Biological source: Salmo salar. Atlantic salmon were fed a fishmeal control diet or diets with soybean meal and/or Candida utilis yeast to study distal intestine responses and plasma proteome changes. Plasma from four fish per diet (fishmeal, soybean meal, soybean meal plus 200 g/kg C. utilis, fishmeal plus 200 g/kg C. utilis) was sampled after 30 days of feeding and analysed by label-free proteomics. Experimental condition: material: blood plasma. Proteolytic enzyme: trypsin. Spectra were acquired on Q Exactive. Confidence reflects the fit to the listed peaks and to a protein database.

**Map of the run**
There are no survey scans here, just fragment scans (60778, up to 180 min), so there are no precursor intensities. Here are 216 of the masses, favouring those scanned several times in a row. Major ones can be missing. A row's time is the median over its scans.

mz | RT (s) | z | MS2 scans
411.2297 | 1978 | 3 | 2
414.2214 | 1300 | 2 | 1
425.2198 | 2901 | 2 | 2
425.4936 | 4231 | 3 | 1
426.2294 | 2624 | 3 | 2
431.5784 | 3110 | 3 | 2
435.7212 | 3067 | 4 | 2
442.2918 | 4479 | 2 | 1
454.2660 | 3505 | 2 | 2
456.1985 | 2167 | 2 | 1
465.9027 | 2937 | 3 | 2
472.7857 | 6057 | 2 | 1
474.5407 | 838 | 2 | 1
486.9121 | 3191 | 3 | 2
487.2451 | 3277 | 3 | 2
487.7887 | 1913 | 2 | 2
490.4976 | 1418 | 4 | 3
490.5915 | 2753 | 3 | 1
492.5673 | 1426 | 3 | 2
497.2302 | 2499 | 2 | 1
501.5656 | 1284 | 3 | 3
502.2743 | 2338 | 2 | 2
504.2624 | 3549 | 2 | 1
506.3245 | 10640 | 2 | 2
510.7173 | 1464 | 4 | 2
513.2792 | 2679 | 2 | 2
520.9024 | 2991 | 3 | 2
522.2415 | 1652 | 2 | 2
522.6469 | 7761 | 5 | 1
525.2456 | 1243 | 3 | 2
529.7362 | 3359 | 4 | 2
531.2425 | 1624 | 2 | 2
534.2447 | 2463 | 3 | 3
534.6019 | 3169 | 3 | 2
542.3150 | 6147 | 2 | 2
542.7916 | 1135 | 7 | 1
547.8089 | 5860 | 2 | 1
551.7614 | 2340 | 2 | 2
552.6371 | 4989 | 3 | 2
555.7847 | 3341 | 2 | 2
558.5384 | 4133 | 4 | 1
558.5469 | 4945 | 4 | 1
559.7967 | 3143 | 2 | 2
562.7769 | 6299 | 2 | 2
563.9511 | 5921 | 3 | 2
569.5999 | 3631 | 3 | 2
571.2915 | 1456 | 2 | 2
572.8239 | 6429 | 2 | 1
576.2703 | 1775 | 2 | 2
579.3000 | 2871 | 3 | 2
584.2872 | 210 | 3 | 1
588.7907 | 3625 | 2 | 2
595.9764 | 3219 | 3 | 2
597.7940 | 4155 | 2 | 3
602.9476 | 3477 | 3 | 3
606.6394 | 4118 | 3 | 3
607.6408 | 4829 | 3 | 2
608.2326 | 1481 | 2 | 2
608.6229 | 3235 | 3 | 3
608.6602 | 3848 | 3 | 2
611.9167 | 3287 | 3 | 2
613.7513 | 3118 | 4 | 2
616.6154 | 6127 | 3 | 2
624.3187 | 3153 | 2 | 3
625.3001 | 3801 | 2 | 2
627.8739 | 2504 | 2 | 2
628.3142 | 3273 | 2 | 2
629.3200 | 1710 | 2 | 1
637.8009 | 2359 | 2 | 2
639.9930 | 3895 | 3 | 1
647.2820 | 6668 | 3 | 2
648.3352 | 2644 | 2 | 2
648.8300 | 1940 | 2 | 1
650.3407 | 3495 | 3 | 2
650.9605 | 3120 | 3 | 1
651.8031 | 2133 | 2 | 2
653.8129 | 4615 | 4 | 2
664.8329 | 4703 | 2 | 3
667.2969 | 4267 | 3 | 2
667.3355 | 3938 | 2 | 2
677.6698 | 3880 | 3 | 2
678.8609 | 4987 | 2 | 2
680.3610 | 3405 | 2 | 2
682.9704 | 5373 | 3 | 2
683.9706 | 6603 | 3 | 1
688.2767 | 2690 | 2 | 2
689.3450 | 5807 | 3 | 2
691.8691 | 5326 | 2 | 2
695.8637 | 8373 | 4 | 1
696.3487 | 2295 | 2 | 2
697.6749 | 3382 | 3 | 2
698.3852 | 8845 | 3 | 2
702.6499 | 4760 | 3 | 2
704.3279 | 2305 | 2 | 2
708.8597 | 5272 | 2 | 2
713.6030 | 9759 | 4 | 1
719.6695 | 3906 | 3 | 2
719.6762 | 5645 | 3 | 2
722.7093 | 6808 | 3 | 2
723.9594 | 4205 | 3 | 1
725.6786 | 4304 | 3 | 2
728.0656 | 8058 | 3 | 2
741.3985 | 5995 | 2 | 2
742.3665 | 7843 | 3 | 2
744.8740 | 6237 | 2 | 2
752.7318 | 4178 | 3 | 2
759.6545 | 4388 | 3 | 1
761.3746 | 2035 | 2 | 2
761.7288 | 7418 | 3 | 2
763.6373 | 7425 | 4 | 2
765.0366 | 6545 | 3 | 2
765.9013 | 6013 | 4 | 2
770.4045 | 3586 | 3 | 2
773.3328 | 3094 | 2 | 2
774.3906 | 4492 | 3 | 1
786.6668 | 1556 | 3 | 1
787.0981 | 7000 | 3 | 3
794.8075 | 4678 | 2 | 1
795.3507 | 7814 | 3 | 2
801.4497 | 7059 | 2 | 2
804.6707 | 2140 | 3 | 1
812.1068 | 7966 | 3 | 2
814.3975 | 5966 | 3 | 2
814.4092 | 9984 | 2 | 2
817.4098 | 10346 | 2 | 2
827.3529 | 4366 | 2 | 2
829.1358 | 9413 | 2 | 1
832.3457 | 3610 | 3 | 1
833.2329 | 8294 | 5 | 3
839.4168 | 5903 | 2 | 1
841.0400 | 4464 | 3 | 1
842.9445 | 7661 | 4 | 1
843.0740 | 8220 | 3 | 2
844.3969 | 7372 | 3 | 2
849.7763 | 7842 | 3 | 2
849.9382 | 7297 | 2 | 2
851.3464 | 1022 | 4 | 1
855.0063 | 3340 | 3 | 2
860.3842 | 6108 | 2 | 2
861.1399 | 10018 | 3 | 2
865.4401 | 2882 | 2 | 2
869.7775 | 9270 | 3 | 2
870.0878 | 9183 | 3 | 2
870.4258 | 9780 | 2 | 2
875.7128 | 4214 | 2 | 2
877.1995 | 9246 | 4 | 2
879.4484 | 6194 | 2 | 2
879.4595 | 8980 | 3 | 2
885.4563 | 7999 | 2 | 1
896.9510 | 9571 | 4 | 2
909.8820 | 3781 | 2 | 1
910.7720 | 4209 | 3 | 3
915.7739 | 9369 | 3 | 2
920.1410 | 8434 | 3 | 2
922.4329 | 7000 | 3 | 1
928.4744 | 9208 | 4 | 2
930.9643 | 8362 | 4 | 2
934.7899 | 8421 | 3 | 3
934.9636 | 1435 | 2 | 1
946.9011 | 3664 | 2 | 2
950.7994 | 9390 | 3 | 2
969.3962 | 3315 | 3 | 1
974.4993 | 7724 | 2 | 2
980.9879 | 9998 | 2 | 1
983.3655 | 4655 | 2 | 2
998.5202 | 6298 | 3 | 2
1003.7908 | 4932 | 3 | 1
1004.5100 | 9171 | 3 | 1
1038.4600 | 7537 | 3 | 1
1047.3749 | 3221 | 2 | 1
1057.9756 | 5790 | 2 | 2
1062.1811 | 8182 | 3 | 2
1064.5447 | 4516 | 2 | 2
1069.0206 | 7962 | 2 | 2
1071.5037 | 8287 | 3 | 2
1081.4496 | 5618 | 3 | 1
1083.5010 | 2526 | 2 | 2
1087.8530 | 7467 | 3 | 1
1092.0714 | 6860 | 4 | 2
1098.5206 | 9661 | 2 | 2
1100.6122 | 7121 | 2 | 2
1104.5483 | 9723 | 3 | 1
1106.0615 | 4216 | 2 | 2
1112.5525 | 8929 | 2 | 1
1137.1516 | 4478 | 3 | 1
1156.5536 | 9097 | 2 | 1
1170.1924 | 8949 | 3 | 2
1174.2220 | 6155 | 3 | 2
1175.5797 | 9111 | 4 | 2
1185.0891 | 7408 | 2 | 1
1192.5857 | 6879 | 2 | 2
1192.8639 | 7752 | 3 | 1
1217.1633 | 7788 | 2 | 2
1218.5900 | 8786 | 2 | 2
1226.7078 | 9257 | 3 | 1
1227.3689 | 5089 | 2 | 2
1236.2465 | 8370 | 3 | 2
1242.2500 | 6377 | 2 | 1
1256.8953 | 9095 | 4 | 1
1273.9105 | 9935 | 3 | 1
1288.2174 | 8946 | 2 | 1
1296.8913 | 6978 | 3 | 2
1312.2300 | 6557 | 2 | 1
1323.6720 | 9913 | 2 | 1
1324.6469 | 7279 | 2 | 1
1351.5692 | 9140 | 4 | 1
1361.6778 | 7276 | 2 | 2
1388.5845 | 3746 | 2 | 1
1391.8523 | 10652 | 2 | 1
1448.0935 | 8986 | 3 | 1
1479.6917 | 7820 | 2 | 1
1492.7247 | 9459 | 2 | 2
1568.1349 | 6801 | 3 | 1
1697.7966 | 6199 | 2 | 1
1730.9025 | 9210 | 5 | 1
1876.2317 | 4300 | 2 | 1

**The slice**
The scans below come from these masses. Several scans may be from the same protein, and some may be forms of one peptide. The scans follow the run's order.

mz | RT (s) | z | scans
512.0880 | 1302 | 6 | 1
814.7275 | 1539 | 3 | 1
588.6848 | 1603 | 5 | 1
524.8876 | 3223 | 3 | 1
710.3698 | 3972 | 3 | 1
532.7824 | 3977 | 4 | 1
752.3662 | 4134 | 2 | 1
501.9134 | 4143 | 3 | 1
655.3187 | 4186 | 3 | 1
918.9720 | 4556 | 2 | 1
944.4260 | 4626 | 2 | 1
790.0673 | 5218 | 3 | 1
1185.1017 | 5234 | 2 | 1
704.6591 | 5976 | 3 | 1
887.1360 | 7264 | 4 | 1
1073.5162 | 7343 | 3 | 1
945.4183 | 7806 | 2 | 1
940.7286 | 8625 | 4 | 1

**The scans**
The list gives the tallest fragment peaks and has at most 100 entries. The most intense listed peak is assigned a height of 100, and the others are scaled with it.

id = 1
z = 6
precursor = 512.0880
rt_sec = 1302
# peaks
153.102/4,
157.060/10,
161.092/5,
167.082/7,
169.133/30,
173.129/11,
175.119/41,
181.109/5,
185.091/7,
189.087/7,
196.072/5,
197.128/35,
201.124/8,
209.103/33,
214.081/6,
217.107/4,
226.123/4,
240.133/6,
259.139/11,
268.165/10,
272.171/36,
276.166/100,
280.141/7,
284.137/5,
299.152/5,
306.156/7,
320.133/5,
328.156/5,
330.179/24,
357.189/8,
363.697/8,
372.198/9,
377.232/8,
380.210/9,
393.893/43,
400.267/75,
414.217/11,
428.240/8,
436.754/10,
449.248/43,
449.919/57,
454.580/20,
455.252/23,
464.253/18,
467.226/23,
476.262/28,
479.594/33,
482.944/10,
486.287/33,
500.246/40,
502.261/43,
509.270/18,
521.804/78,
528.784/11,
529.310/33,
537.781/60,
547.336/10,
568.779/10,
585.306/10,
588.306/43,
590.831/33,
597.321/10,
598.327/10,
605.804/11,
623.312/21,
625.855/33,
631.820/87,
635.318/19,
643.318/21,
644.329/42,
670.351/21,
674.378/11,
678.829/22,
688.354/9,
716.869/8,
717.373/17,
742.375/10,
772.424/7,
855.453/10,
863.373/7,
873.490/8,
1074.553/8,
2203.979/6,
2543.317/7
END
ID: VTGTHFKPSTSGSSSSSGLSTGSGTKDEPRK (0.99)
Source protein: Fibrinogen alpha chain isoform X1 (fga, A0A1S3SBW9)
What each peak is: [(173.129, "a2"), (201.124, "b2"), (240.133, "b3-18"), (400.267, "y3"), (428.240, "y7-18^2+"), (509.270, "y9^2+"), (528.784, "b10^2+"), (529.310, "y4"), (537.781, "y10^2+"), (588.306, "y11^2+"), (623.312, "y19^3+"), (631.820, "y12^2+"), (635.318, "b13-18^2+"), (643.318, "b6"), (644.329, "y5"), (678.829, "b14-18^2+"), (688.354, "y13^2+"), (716.869, "y14^2+"), (772.424, "y6"), (855.453, "y7-18"), (873.490, "y7"), (1074.553, "y10")]

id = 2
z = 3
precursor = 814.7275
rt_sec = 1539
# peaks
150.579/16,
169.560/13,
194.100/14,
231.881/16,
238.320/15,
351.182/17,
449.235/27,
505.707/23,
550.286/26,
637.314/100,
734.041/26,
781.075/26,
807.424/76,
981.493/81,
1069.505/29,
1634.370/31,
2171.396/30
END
ID: VTGTHFKPSTSGSSSSSGLSTGSGTK (0.60)
Source protein: Fibrinogen alpha chain isoform X1 (fga, A0A1S3SBW9), if the peptide is right
What each peak is: [(449.235, "y5"), (550.286, "y6"), (637.314, "y7"), (807.424, "y9"), (981.493, "y11"), (1069.505, "b23^2+")]

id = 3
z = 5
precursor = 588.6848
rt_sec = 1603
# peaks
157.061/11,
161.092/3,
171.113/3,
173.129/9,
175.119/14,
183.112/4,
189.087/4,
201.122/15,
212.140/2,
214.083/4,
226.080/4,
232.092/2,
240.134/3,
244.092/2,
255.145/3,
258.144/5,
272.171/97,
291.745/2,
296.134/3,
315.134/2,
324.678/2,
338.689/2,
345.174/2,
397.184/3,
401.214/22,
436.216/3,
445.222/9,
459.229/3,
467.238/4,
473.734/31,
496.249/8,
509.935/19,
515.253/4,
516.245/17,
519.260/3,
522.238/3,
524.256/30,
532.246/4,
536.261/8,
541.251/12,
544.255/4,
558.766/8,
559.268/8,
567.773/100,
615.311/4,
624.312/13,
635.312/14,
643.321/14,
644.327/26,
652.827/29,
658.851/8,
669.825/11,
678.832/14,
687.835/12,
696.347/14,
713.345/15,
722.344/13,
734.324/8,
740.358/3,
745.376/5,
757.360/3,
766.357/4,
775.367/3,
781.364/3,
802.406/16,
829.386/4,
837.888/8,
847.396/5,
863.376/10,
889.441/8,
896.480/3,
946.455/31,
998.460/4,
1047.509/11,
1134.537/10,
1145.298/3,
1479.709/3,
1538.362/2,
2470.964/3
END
Relative to scan 1, the neutral mass is about 128.10 Da lighter. The peaks in common include that scan's b2 and b6. Moved by the same mass: that scan's y3 to 272.171 (y2 here), y4 to 401.214 (y3 here), y5 to 516.245 (y4 here), y6 to 644.327 (y5 here), y7 to 745.376 (y6 here).
ID: VTGTHFKPSTSGSSSSSGLSTGSGTKDEPR (0.99)
Source protein: Fibrinogen alpha chain isoform X1 (fga, A0A1S3SBW9)
What each peak is: [(161.092, "int ST-28"), (171.113, "int GL"), (173.129, "a2"), (175.119, "y1"), (183.112, "b2-18"), (189.087, "int ST"), (201.122, "b2"), (214.083, "int SGS-18"), (232.092, "int SGS"), (240.134, "b3-18"), (255.145, "y2-17"), (258.144, "b3"), (272.171, "y2"), (296.134, "int GTH"), (345.174, "int TKD"), (397.184, "int TGTH"), (401.214, "y3"), (436.216, "y8-18^2+"), (445.222, "y8^2+"), (473.734, "y9^2+"), (496.249, "b5"), (515.253, "y10-18^2+"), (516.245, "y4"), (524.256, "y10^2+"), (558.766, "y11-18^2+"), (559.268, "y11-17^2+"), (567.773, "y11^2+"), (615.311, "y12-18^2+"), (624.312, "y12^2+"), (635.312, "b13-18^2+"), (643.321, "b6"), (644.327, "y5"), (652.827, "y13^2+"), (678.832, "b14-18^2+"), (687.835, "b14^2+"), (696.347, "y14^2+"), (713.345, "b23^3+"), (722.344, "b15-18^2+"), (745.376, "y6"), (766.357, "y24^3+"), (802.406, "y7"), (837.888, "b18-18^2+"), (889.441, "y8"), (946.455, "y9"), (1047.509, "y10"), (1134.537, "y11")]

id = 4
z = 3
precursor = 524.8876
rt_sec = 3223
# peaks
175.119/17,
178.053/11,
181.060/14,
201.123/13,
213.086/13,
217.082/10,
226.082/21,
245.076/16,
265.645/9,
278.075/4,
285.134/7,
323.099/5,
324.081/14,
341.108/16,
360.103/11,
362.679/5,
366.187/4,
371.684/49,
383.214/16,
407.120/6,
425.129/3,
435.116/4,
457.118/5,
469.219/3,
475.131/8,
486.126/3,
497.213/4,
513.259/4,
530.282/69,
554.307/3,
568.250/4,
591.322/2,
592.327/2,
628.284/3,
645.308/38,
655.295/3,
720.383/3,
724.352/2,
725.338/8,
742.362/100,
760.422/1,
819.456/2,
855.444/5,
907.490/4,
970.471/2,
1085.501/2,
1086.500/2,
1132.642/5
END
ID: ENDEDDIPDFHAR (0.90)
Source protein: Fibrinogen alpha chain isoform X1 (fga, A0A1S3SBW9)
What each peak is: [(175.119, "y1"), (213.086, "int PD"), (217.082, "int DE-28"), (226.082, "b2-18"), (245.076, "int DE"), (265.645, "y4^2+"), (285.134, "int FH"), (341.108, "b3-18"), (360.103, "int DED"), (362.679, "y6-18^2+"), (366.187, "y3-17"), (371.684, "y6^2+"), (383.214, "y3"), (475.131, "int DEDD"), (497.213, "int PDFH"), (513.259, "y4-17"), (530.282, "y4"), (568.250, "int PDFHA"), (628.284, "y5-17"), (645.308, "y5"), (724.352, "y6-18"), (725.338, "y6-17"), (742.362, "y6"), (855.444, "y7"), (970.471, "y8"), (1085.501, "y9"), (1086.500, "y9 isotope")]

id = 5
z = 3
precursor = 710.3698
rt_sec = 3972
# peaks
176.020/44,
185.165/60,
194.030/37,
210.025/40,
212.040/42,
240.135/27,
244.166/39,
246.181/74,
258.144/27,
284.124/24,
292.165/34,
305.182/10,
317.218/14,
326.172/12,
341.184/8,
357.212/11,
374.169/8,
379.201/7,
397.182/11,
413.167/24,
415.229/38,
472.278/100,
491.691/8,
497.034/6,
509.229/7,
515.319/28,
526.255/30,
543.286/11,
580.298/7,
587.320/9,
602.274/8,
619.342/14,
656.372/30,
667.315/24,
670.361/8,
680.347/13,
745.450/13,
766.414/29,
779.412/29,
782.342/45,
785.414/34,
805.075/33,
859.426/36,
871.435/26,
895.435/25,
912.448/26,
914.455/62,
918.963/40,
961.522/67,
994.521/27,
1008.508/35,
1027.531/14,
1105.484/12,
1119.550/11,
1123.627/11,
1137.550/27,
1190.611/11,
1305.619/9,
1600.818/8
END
ID: YKSGLAEEQKEVFFPEVK picked at isotope +1 (0.90)
Source protein: Fibrinogen alpha chain isoform X1 (fga, A0A1S3SBW9)
What each peak is: [(240.135, "int SGL-18"), (246.181, "y2"), (258.144, "int SGL"), (292.165, "b2"), (326.172, "int PEV"), (357.212, "y3-18"), (374.169, "int FPE"), (379.201, "b3"), (472.278, "y4"), (619.342, "y5"), (766.414, "y6"), (918.963, "y16^2+"), (994.521, "y8")]

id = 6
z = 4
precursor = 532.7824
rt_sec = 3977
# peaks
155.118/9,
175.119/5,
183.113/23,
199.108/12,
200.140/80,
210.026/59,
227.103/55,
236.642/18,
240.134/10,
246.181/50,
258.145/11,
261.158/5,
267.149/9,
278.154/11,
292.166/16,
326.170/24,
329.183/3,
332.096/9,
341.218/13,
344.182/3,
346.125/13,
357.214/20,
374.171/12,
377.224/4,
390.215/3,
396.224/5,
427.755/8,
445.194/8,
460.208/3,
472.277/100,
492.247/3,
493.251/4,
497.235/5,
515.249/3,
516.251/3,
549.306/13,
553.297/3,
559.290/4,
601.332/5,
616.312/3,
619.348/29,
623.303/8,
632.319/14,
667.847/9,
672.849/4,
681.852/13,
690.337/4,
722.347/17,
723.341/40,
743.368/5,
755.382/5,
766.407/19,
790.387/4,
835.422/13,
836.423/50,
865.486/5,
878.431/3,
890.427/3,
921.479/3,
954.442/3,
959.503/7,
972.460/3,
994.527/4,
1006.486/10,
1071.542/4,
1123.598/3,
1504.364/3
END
ID: YKSGLAEEQKEVFFPEVK (0.90)
Source protein: Fibrinogen alpha chain isoform X1 (fga, A0A1S3SBW9)
What each peak is: [(236.642, "y4^2+"), (240.134, "int SGL-18"), (246.181, "y2"), (258.145, "int SGL"), (292.166, "b2"), (326.170, "int PEV"), (329.183, "int SGLA"), (357.214, "y3-18"), (374.171, "int FPE"), (472.277, "y4"), (515.249, "int EEQK"), (549.306, "b5"), (553.297, "y9-17^2+"), (559.290, "b10-17^2+"), (601.332, "y5-18"), (619.348, "y5"), (623.303, "b11-18^2+"), (632.319, "b11^2+"), (672.849, "b12-18^2+"), (681.852, "b12^2+"), (755.382, "b13^2+"), (766.407, "y6"), (865.486, "y7"), (878.431, "b8"), (994.527, "y8"), (1006.486, "b9")]
Probable co-eluting peptide: NLITEDVMK (2+), giving y2 278.154, b3 341.218, y3 377.224, y4 492.247, y7 835.422

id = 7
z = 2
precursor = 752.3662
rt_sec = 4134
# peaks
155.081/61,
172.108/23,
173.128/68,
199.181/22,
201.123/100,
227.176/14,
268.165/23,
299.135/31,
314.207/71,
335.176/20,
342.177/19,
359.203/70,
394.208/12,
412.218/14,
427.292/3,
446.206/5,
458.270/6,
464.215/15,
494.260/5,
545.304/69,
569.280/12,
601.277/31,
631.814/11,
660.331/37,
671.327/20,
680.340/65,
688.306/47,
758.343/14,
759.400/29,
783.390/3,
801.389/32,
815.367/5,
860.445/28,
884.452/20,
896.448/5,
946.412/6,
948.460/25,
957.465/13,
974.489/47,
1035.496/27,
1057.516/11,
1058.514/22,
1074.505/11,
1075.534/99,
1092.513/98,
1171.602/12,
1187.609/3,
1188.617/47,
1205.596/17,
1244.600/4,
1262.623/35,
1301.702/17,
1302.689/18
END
ID: GSPGLGSFLSHEGMK (0.99)
Source protein: Fibrinogen alpha chain isoform X1 (fga, A0A1S3SBW9)
What each peak is: [(268.165, "int PGL"), (299.135, "b4"), (335.176, "y3"), (394.208, "b5-18"), (412.218, "b5"), (446.206, "y4-18"), (464.215, "y4"), (601.277, "y5"), (631.814, "y12^2+"), (671.327, "y13-18^2+"), (680.340, "y13^2+"), (688.306, "y6"), (783.390, "y7-18"), (801.389, "y7"), (948.460, "y8"), (1035.496, "y9"), (1074.505, "y10-18"), (1092.513, "y10"), (1205.596, "y11"), (1244.600, "y12-18"), (1262.623, "y12")]

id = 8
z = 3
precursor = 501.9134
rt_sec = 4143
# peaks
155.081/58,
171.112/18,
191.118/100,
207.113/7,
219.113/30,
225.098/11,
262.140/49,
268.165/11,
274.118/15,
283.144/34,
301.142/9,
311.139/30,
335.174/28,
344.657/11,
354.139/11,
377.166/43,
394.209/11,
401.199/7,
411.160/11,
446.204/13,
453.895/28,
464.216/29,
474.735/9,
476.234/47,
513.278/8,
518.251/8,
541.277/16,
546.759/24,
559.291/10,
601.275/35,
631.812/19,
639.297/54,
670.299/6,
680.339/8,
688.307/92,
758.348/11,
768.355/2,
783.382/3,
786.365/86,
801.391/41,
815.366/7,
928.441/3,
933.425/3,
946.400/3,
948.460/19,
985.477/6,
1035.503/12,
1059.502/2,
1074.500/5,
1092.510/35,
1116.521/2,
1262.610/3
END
The same neutral mass as scan 7, at another charge and at about the same time. Recurring here: scan 7's y5, y6, y7, y8, y10, y12, y12^2+ and y13^2+.
ID: GSPGLGSFLSHEGMK (0.99)
Source protein: Fibrinogen alpha chain isoform X1 (fga, A0A1S3SBW9)
What each peak is: [(268.165, "int PGL"), (301.142, "y5^2+"), (335.174, "y3"), (344.657, "y6^2+"), (354.139, "int SHE"), (394.209, "b5-18"), (401.199, "y7^2+"), (411.160, "int SHEG"), (446.204, "y4-18"), (453.895, "y13^3+"), (464.216, "y4"), (474.735, "y8^2+"), (518.251, "y9^2+"), (546.759, "y10^2+"), (559.291, "int PGLGSF"), (601.275, "y5"), (631.812, "y12^2+"), (670.299, "y6-18"), (680.339, "y13^2+"), (688.307, "y6"), (783.382, "y7-18"), (801.391, "y7"), (948.460, "y8"), (1074.500, "y10-18"), (1092.510, "y10"), (1262.610, "y12")]
Probable co-eluting peptide: AFFYVDDK (2+), giving b2 219.113, y2 262.140, y3 377.166, y4 476.234, y5 639.297, y6 786.365

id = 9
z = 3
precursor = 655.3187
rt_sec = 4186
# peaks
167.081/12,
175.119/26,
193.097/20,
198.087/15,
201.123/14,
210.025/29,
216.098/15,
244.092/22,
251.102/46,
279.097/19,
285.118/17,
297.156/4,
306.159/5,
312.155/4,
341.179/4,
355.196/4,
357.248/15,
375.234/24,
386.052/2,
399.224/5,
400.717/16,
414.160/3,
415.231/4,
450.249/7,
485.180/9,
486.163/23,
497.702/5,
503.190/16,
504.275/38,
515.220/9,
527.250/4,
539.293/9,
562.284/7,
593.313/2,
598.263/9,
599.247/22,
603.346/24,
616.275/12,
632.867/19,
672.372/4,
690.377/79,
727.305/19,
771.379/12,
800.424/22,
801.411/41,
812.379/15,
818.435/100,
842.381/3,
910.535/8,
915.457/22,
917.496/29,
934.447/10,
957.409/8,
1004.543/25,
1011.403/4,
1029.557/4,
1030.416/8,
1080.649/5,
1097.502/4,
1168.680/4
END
ID: QMDQLESQSVQSVETVR (0.99)
Source protein: Fibrinogen alpha chain isoform X1 (fga, A0A1S3SBW9)
What each peak is: [(175.119, "y1"), (198.087, "int SQ-18"), (201.123, "int TV"), (216.098, "int SQ"), (244.092, "int DQ"), (375.234, "y3"), (400.717, "y7-18^2+"), (450.249, "y8-18^2+"), (485.180, "b4-18"), (486.163, "b4-17"), (503.190, "b4"), (504.275, "y4"), (598.263, "b5-18"), (599.247, "b5-17"), (603.346, "y5"), (616.275, "b5"), (672.372, "y6-18"), (690.377, "y6"), (727.305, "b6-18"), (800.424, "y7-18"), (801.411, "y7-17"), (818.435, "y7"), (917.496, "y8"), (1004.543, "y9"), (1030.416, "b9-17")]

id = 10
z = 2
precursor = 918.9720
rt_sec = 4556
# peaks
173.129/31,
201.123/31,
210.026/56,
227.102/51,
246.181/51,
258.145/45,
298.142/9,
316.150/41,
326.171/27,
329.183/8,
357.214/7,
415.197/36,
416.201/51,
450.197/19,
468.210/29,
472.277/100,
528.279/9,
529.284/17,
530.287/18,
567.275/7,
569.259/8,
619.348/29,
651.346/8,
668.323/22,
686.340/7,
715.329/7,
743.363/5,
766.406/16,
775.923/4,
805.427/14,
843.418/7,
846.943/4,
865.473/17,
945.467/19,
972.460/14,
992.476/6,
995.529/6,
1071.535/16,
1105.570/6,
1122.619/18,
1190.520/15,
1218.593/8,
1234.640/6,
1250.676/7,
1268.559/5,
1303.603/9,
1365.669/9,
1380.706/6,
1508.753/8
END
Compared with scan 6, the neutral mass is about 291.17 Da lighter. The peaks in common include that scan's y2, y4, y5, y6 and y7. Shifted by that mass: that scan's b9 to 715.329 (b7 here).
ID: SGLAEEQKEVFFPEVK (0.99)
Source protein: Fibrinogen alpha chain isoform X1 (fga, A0A1S3SBW9)
What each peak is: [(246.181, "y2"), (258.145, "b3"), (326.171, "int PEV"), (329.183, "b4"), (357.214, "y3-18"), (472.277, "y4"), (569.259, "b6-18"), (619.348, "y5"), (715.329, "b7"), (766.406, "y6"), (843.418, "b8"), (846.943, "y14^2+"), (865.473, "y7"), (972.460, "b9"), (1071.535, "b10"), (1122.619, "y9"), (1218.593, "b11"), (1250.676, "y10"), (1365.669, "b12"), (1508.753, "y12")]

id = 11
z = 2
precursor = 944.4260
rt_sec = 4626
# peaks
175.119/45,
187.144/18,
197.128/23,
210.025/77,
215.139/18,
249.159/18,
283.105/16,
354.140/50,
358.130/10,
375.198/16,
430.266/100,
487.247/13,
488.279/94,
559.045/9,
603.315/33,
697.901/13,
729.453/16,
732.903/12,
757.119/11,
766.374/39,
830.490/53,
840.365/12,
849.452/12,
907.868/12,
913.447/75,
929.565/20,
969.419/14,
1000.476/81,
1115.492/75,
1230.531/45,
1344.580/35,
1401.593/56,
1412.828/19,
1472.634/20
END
ID: LTSNAGNDN[+0.9840]SFYDLAER (0.99)
Source protein: Fibrinogen alpha chain isoform X1 (fga, A0A1S3SBW9)
What each peak is: [(175.119, "y1"), (187.144, "a2"), (197.128, "b2-18"), (215.139, "b2"), (375.198, "y3"), (487.247, "b5"), (488.279, "y4"), (603.315, "y5"), (766.374, "y6"), (913.447, "y7"), (1000.476, "y8"), (1115.492, "y9"), (1230.531, "y10"), (1344.580, "y11"), (1401.593, "y12"), (1472.634, "y13")]

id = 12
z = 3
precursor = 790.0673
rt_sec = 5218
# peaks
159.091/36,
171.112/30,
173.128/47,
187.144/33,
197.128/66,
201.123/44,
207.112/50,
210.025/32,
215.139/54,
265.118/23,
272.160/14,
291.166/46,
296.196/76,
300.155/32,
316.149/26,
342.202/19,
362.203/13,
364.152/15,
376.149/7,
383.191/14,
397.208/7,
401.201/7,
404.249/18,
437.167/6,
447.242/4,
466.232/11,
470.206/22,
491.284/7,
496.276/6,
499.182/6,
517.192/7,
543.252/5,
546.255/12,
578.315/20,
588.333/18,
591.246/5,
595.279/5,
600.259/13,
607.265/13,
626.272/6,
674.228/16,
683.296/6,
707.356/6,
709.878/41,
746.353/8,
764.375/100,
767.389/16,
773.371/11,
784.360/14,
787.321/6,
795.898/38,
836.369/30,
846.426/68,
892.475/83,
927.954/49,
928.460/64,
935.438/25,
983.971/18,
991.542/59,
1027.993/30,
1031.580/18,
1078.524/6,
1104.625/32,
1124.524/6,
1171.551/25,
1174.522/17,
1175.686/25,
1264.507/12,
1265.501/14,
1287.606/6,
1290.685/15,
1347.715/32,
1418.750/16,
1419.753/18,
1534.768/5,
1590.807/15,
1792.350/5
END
ID: LTVAEYTGDAGDALVKGESSLGSK (0.99)
Source protein: Fibrinogen alpha chain isoform X1 (fga, A0A1S3SBW9)
What each peak is: [(171.112, "int VA"), (173.128, "int TV-28"), (187.144, "a2"), (197.128, "b2-18"), (201.123, "int TV"), (215.139, "b2"), (265.118, "int YT"), (272.160, "int TVA"), (291.166, "y3"), (296.196, "b3-18"), (300.155, "int VAE"), (364.152, "int AEY"), (401.201, "int TVAE"), (404.249, "y4"), (437.167, "int YTGD"), (491.284, "y5"), (496.276, "y10^2+"), (578.315, "y6"), (588.333, "y12^2+"), (707.356, "y7"), (709.878, "y15^2+"), (764.375, "y8"), (767.389, "y16^2+"), (795.898, "y17^2+"), (846.426, "y18^2+"), (892.475, "y9"), (927.954, "y19^2+"), (928.460, "y19^2+ isotope"), (983.971, "y20-17^2+"), (991.542, "y10"), (1027.993, "y21^2+"), (1078.524, "b11"), (1104.625, "y11"), (1290.685, "y13"), (1347.715, "y14"), (1418.750, "y15"), (1419.753, "y15 isotope"), (1590.807, "y17")]

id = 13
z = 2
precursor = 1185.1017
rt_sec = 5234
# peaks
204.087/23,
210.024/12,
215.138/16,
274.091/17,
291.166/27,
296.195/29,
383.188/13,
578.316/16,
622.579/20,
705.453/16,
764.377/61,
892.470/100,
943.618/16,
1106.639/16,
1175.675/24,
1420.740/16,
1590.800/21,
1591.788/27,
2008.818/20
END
ID: LTVAEYTGDAGDALVKGESSLGSK picked at isotope +1 (0.90)
Source protein: Fibrinogen alpha chain isoform X1 (fga, A0A1S3SBW9)
What each peak is: [(215.138, "b2"), (291.166, "y3"), (296.195, "b3-18"), (578.316, "y6"), (764.377, "y8"), (892.470, "y9"), (1175.675, "y12"), (1590.800, "y17")]

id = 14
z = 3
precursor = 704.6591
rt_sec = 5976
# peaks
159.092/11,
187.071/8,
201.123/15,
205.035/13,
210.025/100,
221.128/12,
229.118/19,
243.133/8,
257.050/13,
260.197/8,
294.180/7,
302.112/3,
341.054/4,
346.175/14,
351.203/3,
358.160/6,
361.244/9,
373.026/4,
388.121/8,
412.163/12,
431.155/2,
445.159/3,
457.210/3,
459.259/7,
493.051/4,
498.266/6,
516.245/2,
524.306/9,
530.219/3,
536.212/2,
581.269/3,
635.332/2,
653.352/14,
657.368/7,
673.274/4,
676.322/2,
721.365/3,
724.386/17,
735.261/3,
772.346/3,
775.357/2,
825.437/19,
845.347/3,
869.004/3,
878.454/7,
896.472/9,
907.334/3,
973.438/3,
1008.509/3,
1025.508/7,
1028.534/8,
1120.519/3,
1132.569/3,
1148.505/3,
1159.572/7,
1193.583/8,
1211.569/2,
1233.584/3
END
ID: VELEDWEGEEATAEYTLK (0.99)
Source protein: Fibrinogen alpha chain isoform X1 (fga, A0A1S3SBW9)
What each peak is: [(159.092, "immonium W"), (201.123, "a2"), (229.118, "b2"), (260.197, "y2"), (358.160, "int LED"), (361.244, "y3"), (431.155, "int EDW"), (445.159, "int EGEE"), (524.306, "y4"), (635.332, "y5-18"), (653.352, "y5"), (724.386, "y6"), (772.346, "b6"), (825.437, "y7"), (878.454, "y8-18"), (896.472, "y8"), (1025.508, "y9"), (1193.583, "y11-18"), (1211.569, "y11")]

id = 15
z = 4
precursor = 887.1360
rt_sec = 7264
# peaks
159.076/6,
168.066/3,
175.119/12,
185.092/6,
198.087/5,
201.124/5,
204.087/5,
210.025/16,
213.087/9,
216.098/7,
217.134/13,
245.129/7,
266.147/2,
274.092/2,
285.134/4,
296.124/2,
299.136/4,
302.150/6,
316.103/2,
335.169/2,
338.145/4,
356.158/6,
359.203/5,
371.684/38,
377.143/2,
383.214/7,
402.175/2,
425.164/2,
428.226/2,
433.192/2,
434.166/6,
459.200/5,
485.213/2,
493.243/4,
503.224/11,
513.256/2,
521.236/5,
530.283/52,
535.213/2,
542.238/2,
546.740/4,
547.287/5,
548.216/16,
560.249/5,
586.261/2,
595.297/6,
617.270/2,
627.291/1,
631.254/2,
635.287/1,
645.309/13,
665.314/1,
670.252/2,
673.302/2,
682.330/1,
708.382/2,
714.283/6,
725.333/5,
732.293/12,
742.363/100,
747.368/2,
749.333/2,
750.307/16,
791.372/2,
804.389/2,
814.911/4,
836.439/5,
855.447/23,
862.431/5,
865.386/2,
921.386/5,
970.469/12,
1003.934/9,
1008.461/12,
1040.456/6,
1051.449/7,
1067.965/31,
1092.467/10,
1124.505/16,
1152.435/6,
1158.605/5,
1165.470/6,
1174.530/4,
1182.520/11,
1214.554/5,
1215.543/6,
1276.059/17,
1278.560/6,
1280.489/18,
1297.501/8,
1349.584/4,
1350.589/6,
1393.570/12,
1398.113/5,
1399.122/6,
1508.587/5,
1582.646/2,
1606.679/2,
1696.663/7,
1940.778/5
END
ID: TGGTGFGGDPFGMDLGAFMRENDEDDIPDFHAR picked at isotope +1 (0.99)
Source protein: Fibrinogen alpha chain isoform X1 (fga, A0A1S3SBW9)
What each peak is: [(159.076, "b2"), (175.119, "y1"), (185.092, "int DP-28"), (198.087, "b3-18"), (213.087, "int DP"), (216.098, "b3"), (217.134, "int PF-28"), (245.129, "int PF"), (285.134, "int FH"), (299.136, "b4-18"), (302.150, "int PFG"), (356.158, "b5-18"), (371.684, "y6^2+"), (377.143, "int FGGD"), (383.214, "y3"), (428.226, "y7^2+"), (433.192, "int PFGM"), (493.243, "a6"), (503.224, "b6-18"), (513.256, "y4-17"), (521.236, "b6"), (530.283, "y4"), (548.216, "int PFGMD"), (560.249, "b7-18"), (617.270, "b8-18"), (645.309, "y5"), (725.333, "y6-17"), (732.293, "b9-18"), (742.363, "y6"), (750.307, "b9"), (855.447, "y7"), (921.386, "y15-18^2+"), (970.469, "y8"), (1003.934, "y16^2+"), (1051.449, "b12"), (1067.965, "y18^2+"), (1124.505, "y19^2+"), (1214.554, "y10"), (1276.059, "y22^2+"), (1297.501, "b14"), (1349.584, "y23^2+"), (1393.570, "b27-17^2+"), (1398.113, "y24^2+")]

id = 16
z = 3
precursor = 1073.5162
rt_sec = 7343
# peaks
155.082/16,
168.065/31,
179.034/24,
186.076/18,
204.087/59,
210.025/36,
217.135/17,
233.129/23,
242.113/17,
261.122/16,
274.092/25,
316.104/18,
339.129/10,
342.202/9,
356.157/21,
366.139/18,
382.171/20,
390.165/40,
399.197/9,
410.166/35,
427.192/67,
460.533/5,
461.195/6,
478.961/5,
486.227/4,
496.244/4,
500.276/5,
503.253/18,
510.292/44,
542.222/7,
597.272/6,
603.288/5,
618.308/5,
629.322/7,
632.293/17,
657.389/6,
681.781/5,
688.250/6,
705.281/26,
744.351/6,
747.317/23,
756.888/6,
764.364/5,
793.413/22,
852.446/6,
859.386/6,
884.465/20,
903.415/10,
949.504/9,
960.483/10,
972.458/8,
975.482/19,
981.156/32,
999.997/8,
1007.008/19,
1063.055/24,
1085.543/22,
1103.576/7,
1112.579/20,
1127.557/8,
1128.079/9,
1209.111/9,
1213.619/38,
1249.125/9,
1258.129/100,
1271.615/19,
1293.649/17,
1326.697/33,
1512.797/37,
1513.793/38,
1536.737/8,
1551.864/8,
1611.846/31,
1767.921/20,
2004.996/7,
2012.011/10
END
ID: YDPGSNAPYEIEN[+0.9840]GVVWLTYRPADYSLK (0.95)
Source protein: Fibrinogen alpha chain isoform X1 (fga, A0A1S3SBW9)
What each peak is: [(242.113, "int PGS"), (356.157, "int PGSN"), (390.165, "int PYE"), (427.192, "int PGSNA"), (503.253, "int PYEI"), (510.292, "y4"), (632.293, "int PYEIE"), (688.250, "b7-17"), (705.281, "b7"), (747.317, "int PYEIEN[+0.9840]"), (756.888, "y12^2+"), (793.413, "y7"), (884.465, "y15^2+"), (949.504, "y8"), (1063.055, "y18^2+"), (1112.579, "y9"), (1127.557, "y19^2+"), (1209.111, "y20^2+"), (1213.619, "y10"), (1249.125, "y21-17^2+"), (1326.697, "y11"), (1512.797, "y12"), (1513.793, "y12 isotope"), (1536.737, "b27^2+"), (1611.846, "y13"), (1767.921, "y15"), (2012.011, "y17")]

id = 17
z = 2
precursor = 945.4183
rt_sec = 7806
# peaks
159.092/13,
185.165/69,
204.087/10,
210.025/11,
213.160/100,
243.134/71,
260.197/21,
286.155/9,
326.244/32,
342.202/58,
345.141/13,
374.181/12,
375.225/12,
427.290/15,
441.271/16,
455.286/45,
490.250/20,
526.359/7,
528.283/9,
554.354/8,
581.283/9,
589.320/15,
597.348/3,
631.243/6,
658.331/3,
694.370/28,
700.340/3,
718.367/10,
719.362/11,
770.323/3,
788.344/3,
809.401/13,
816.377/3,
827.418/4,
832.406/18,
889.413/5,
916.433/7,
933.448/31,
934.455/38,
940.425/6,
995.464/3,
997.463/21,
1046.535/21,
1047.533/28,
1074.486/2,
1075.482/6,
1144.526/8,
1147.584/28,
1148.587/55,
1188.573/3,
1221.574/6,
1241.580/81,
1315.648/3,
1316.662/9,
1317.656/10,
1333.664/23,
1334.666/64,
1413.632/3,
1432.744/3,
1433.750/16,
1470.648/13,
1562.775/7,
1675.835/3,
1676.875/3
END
ID: GGTGFGGDPFGMDLGAFMR (0.99)
Source protein: Fibrinogen alpha chain isoform X1 (fga, A0A1S3SBW9)
What each peak is: [(581.283, "y5"), (631.243, "b8-18"), (694.370, "y6"), (809.401, "y7"), (940.425, "y8"), (997.463, "y9"), (1144.526, "y10"), (1241.580, "y11"), (1413.632, "y13"), (1470.648, "y14")]

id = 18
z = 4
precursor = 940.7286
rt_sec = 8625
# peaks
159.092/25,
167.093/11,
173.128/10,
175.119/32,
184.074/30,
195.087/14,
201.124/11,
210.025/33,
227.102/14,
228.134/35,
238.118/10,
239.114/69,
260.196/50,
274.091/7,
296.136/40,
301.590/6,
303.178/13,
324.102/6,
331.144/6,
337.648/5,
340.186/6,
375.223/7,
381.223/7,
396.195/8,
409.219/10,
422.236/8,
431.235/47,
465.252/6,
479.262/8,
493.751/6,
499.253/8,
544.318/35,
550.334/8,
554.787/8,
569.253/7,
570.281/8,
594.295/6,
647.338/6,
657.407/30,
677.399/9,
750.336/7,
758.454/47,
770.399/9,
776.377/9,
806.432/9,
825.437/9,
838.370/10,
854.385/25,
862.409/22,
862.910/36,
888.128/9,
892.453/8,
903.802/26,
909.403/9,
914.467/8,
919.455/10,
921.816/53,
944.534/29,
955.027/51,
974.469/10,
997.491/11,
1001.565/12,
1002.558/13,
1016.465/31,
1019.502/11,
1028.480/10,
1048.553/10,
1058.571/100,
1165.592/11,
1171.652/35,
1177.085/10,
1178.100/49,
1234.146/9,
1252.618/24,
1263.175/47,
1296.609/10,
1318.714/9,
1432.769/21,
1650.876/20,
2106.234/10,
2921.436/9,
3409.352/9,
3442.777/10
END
ID: INPSASLSSPPLNGVVEVYC[+57.0215]DQGGFLGGWTLIQQR (0.90)
Source protein: Fibrinogen alpha chain isoform X1 (fga, A0A1S3SBW9)
What each peak is: [(159.092, "immonium W"), (175.119, "y1"), (228.134, "b2"), (303.178, "y2"), (431.235, "y3"), (465.252, "b5-18"), (479.262, "int PPLNG"), (544.318, "y4"), (570.281, "b6"), (657.407, "y5"), (758.454, "y6"), (770.399, "b8"), (944.534, "y7"), (1001.565, "y8"), (1058.571, "y9"), (1171.652, "y10"), (1318.714, "y11"), (1432.769, "y13")]

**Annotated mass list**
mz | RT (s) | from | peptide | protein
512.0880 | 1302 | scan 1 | VTGTHFKPSTSGSSSSSGLSTGSGTKDEPRK | fga
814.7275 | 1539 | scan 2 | VTGTHFKPSTSGSSSSSGLSTGSGTK (uncertain) | fga, if the peptide is right
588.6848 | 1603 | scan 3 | VTGTHFKPSTSGSSSSSGLSTGSGTKDEPR | fga
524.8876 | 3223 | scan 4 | ENDEDDIPDFHAR | fga
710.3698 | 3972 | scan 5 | YKSGLAEEQKEVFFPEVK picked at isotope +1 | fga
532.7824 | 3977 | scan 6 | YKSGLAEEQKEVFFPEVK | fga
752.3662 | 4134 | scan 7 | GSPGLGSFLSHEGMK | fga
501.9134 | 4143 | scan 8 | GSPGLGSFLSHEGMK | fga
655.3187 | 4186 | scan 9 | QMDQLESQSVQSVETVR | fga
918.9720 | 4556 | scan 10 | SGLAEEQKEVFFPEVK | fga
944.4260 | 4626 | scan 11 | LTSNAGNDN[+0.9840]SFYDLAER | fga
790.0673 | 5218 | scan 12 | LTVAEYTGDAGDALVKGESSLGSK | fga
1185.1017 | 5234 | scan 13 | LTVAEYTGDAGDALVKGESSLGSK picked at isotope +1 | fga
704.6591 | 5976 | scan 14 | VELEDWEGEEATAEYTLK | fga
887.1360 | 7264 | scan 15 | TGGTGFGGDPFGMDLGAFMRENDEDDIPDFHAR picked at isotope +1 | fga
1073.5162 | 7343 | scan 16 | YDPGSNAPYEIEN[+0.9840]GVVWLTYRPADYSLK | fga
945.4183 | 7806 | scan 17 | GGTGFGGDPFGMDLGAFMR | fga
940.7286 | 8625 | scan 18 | INPSASLSSPPLNGVVEVYC[+57.0215]DQGGFLGGWTLIQQR | fga

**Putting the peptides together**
- Scans 1, 3, 4, 5, 6, 7, 8, 9, 10, 11, 12, 13, 14, 15, 16, 17 and 18: 14 peptides of Fibrinogen alpha chain isoform X1 (fga, A0A1S3SBW9). These scans cover residues 114-130, 200-216, 235-252, 274-304, 442-474, 511-545, 593-610, 620-658 and 701-728 of its 740 residues. Scan 2 may belong here too.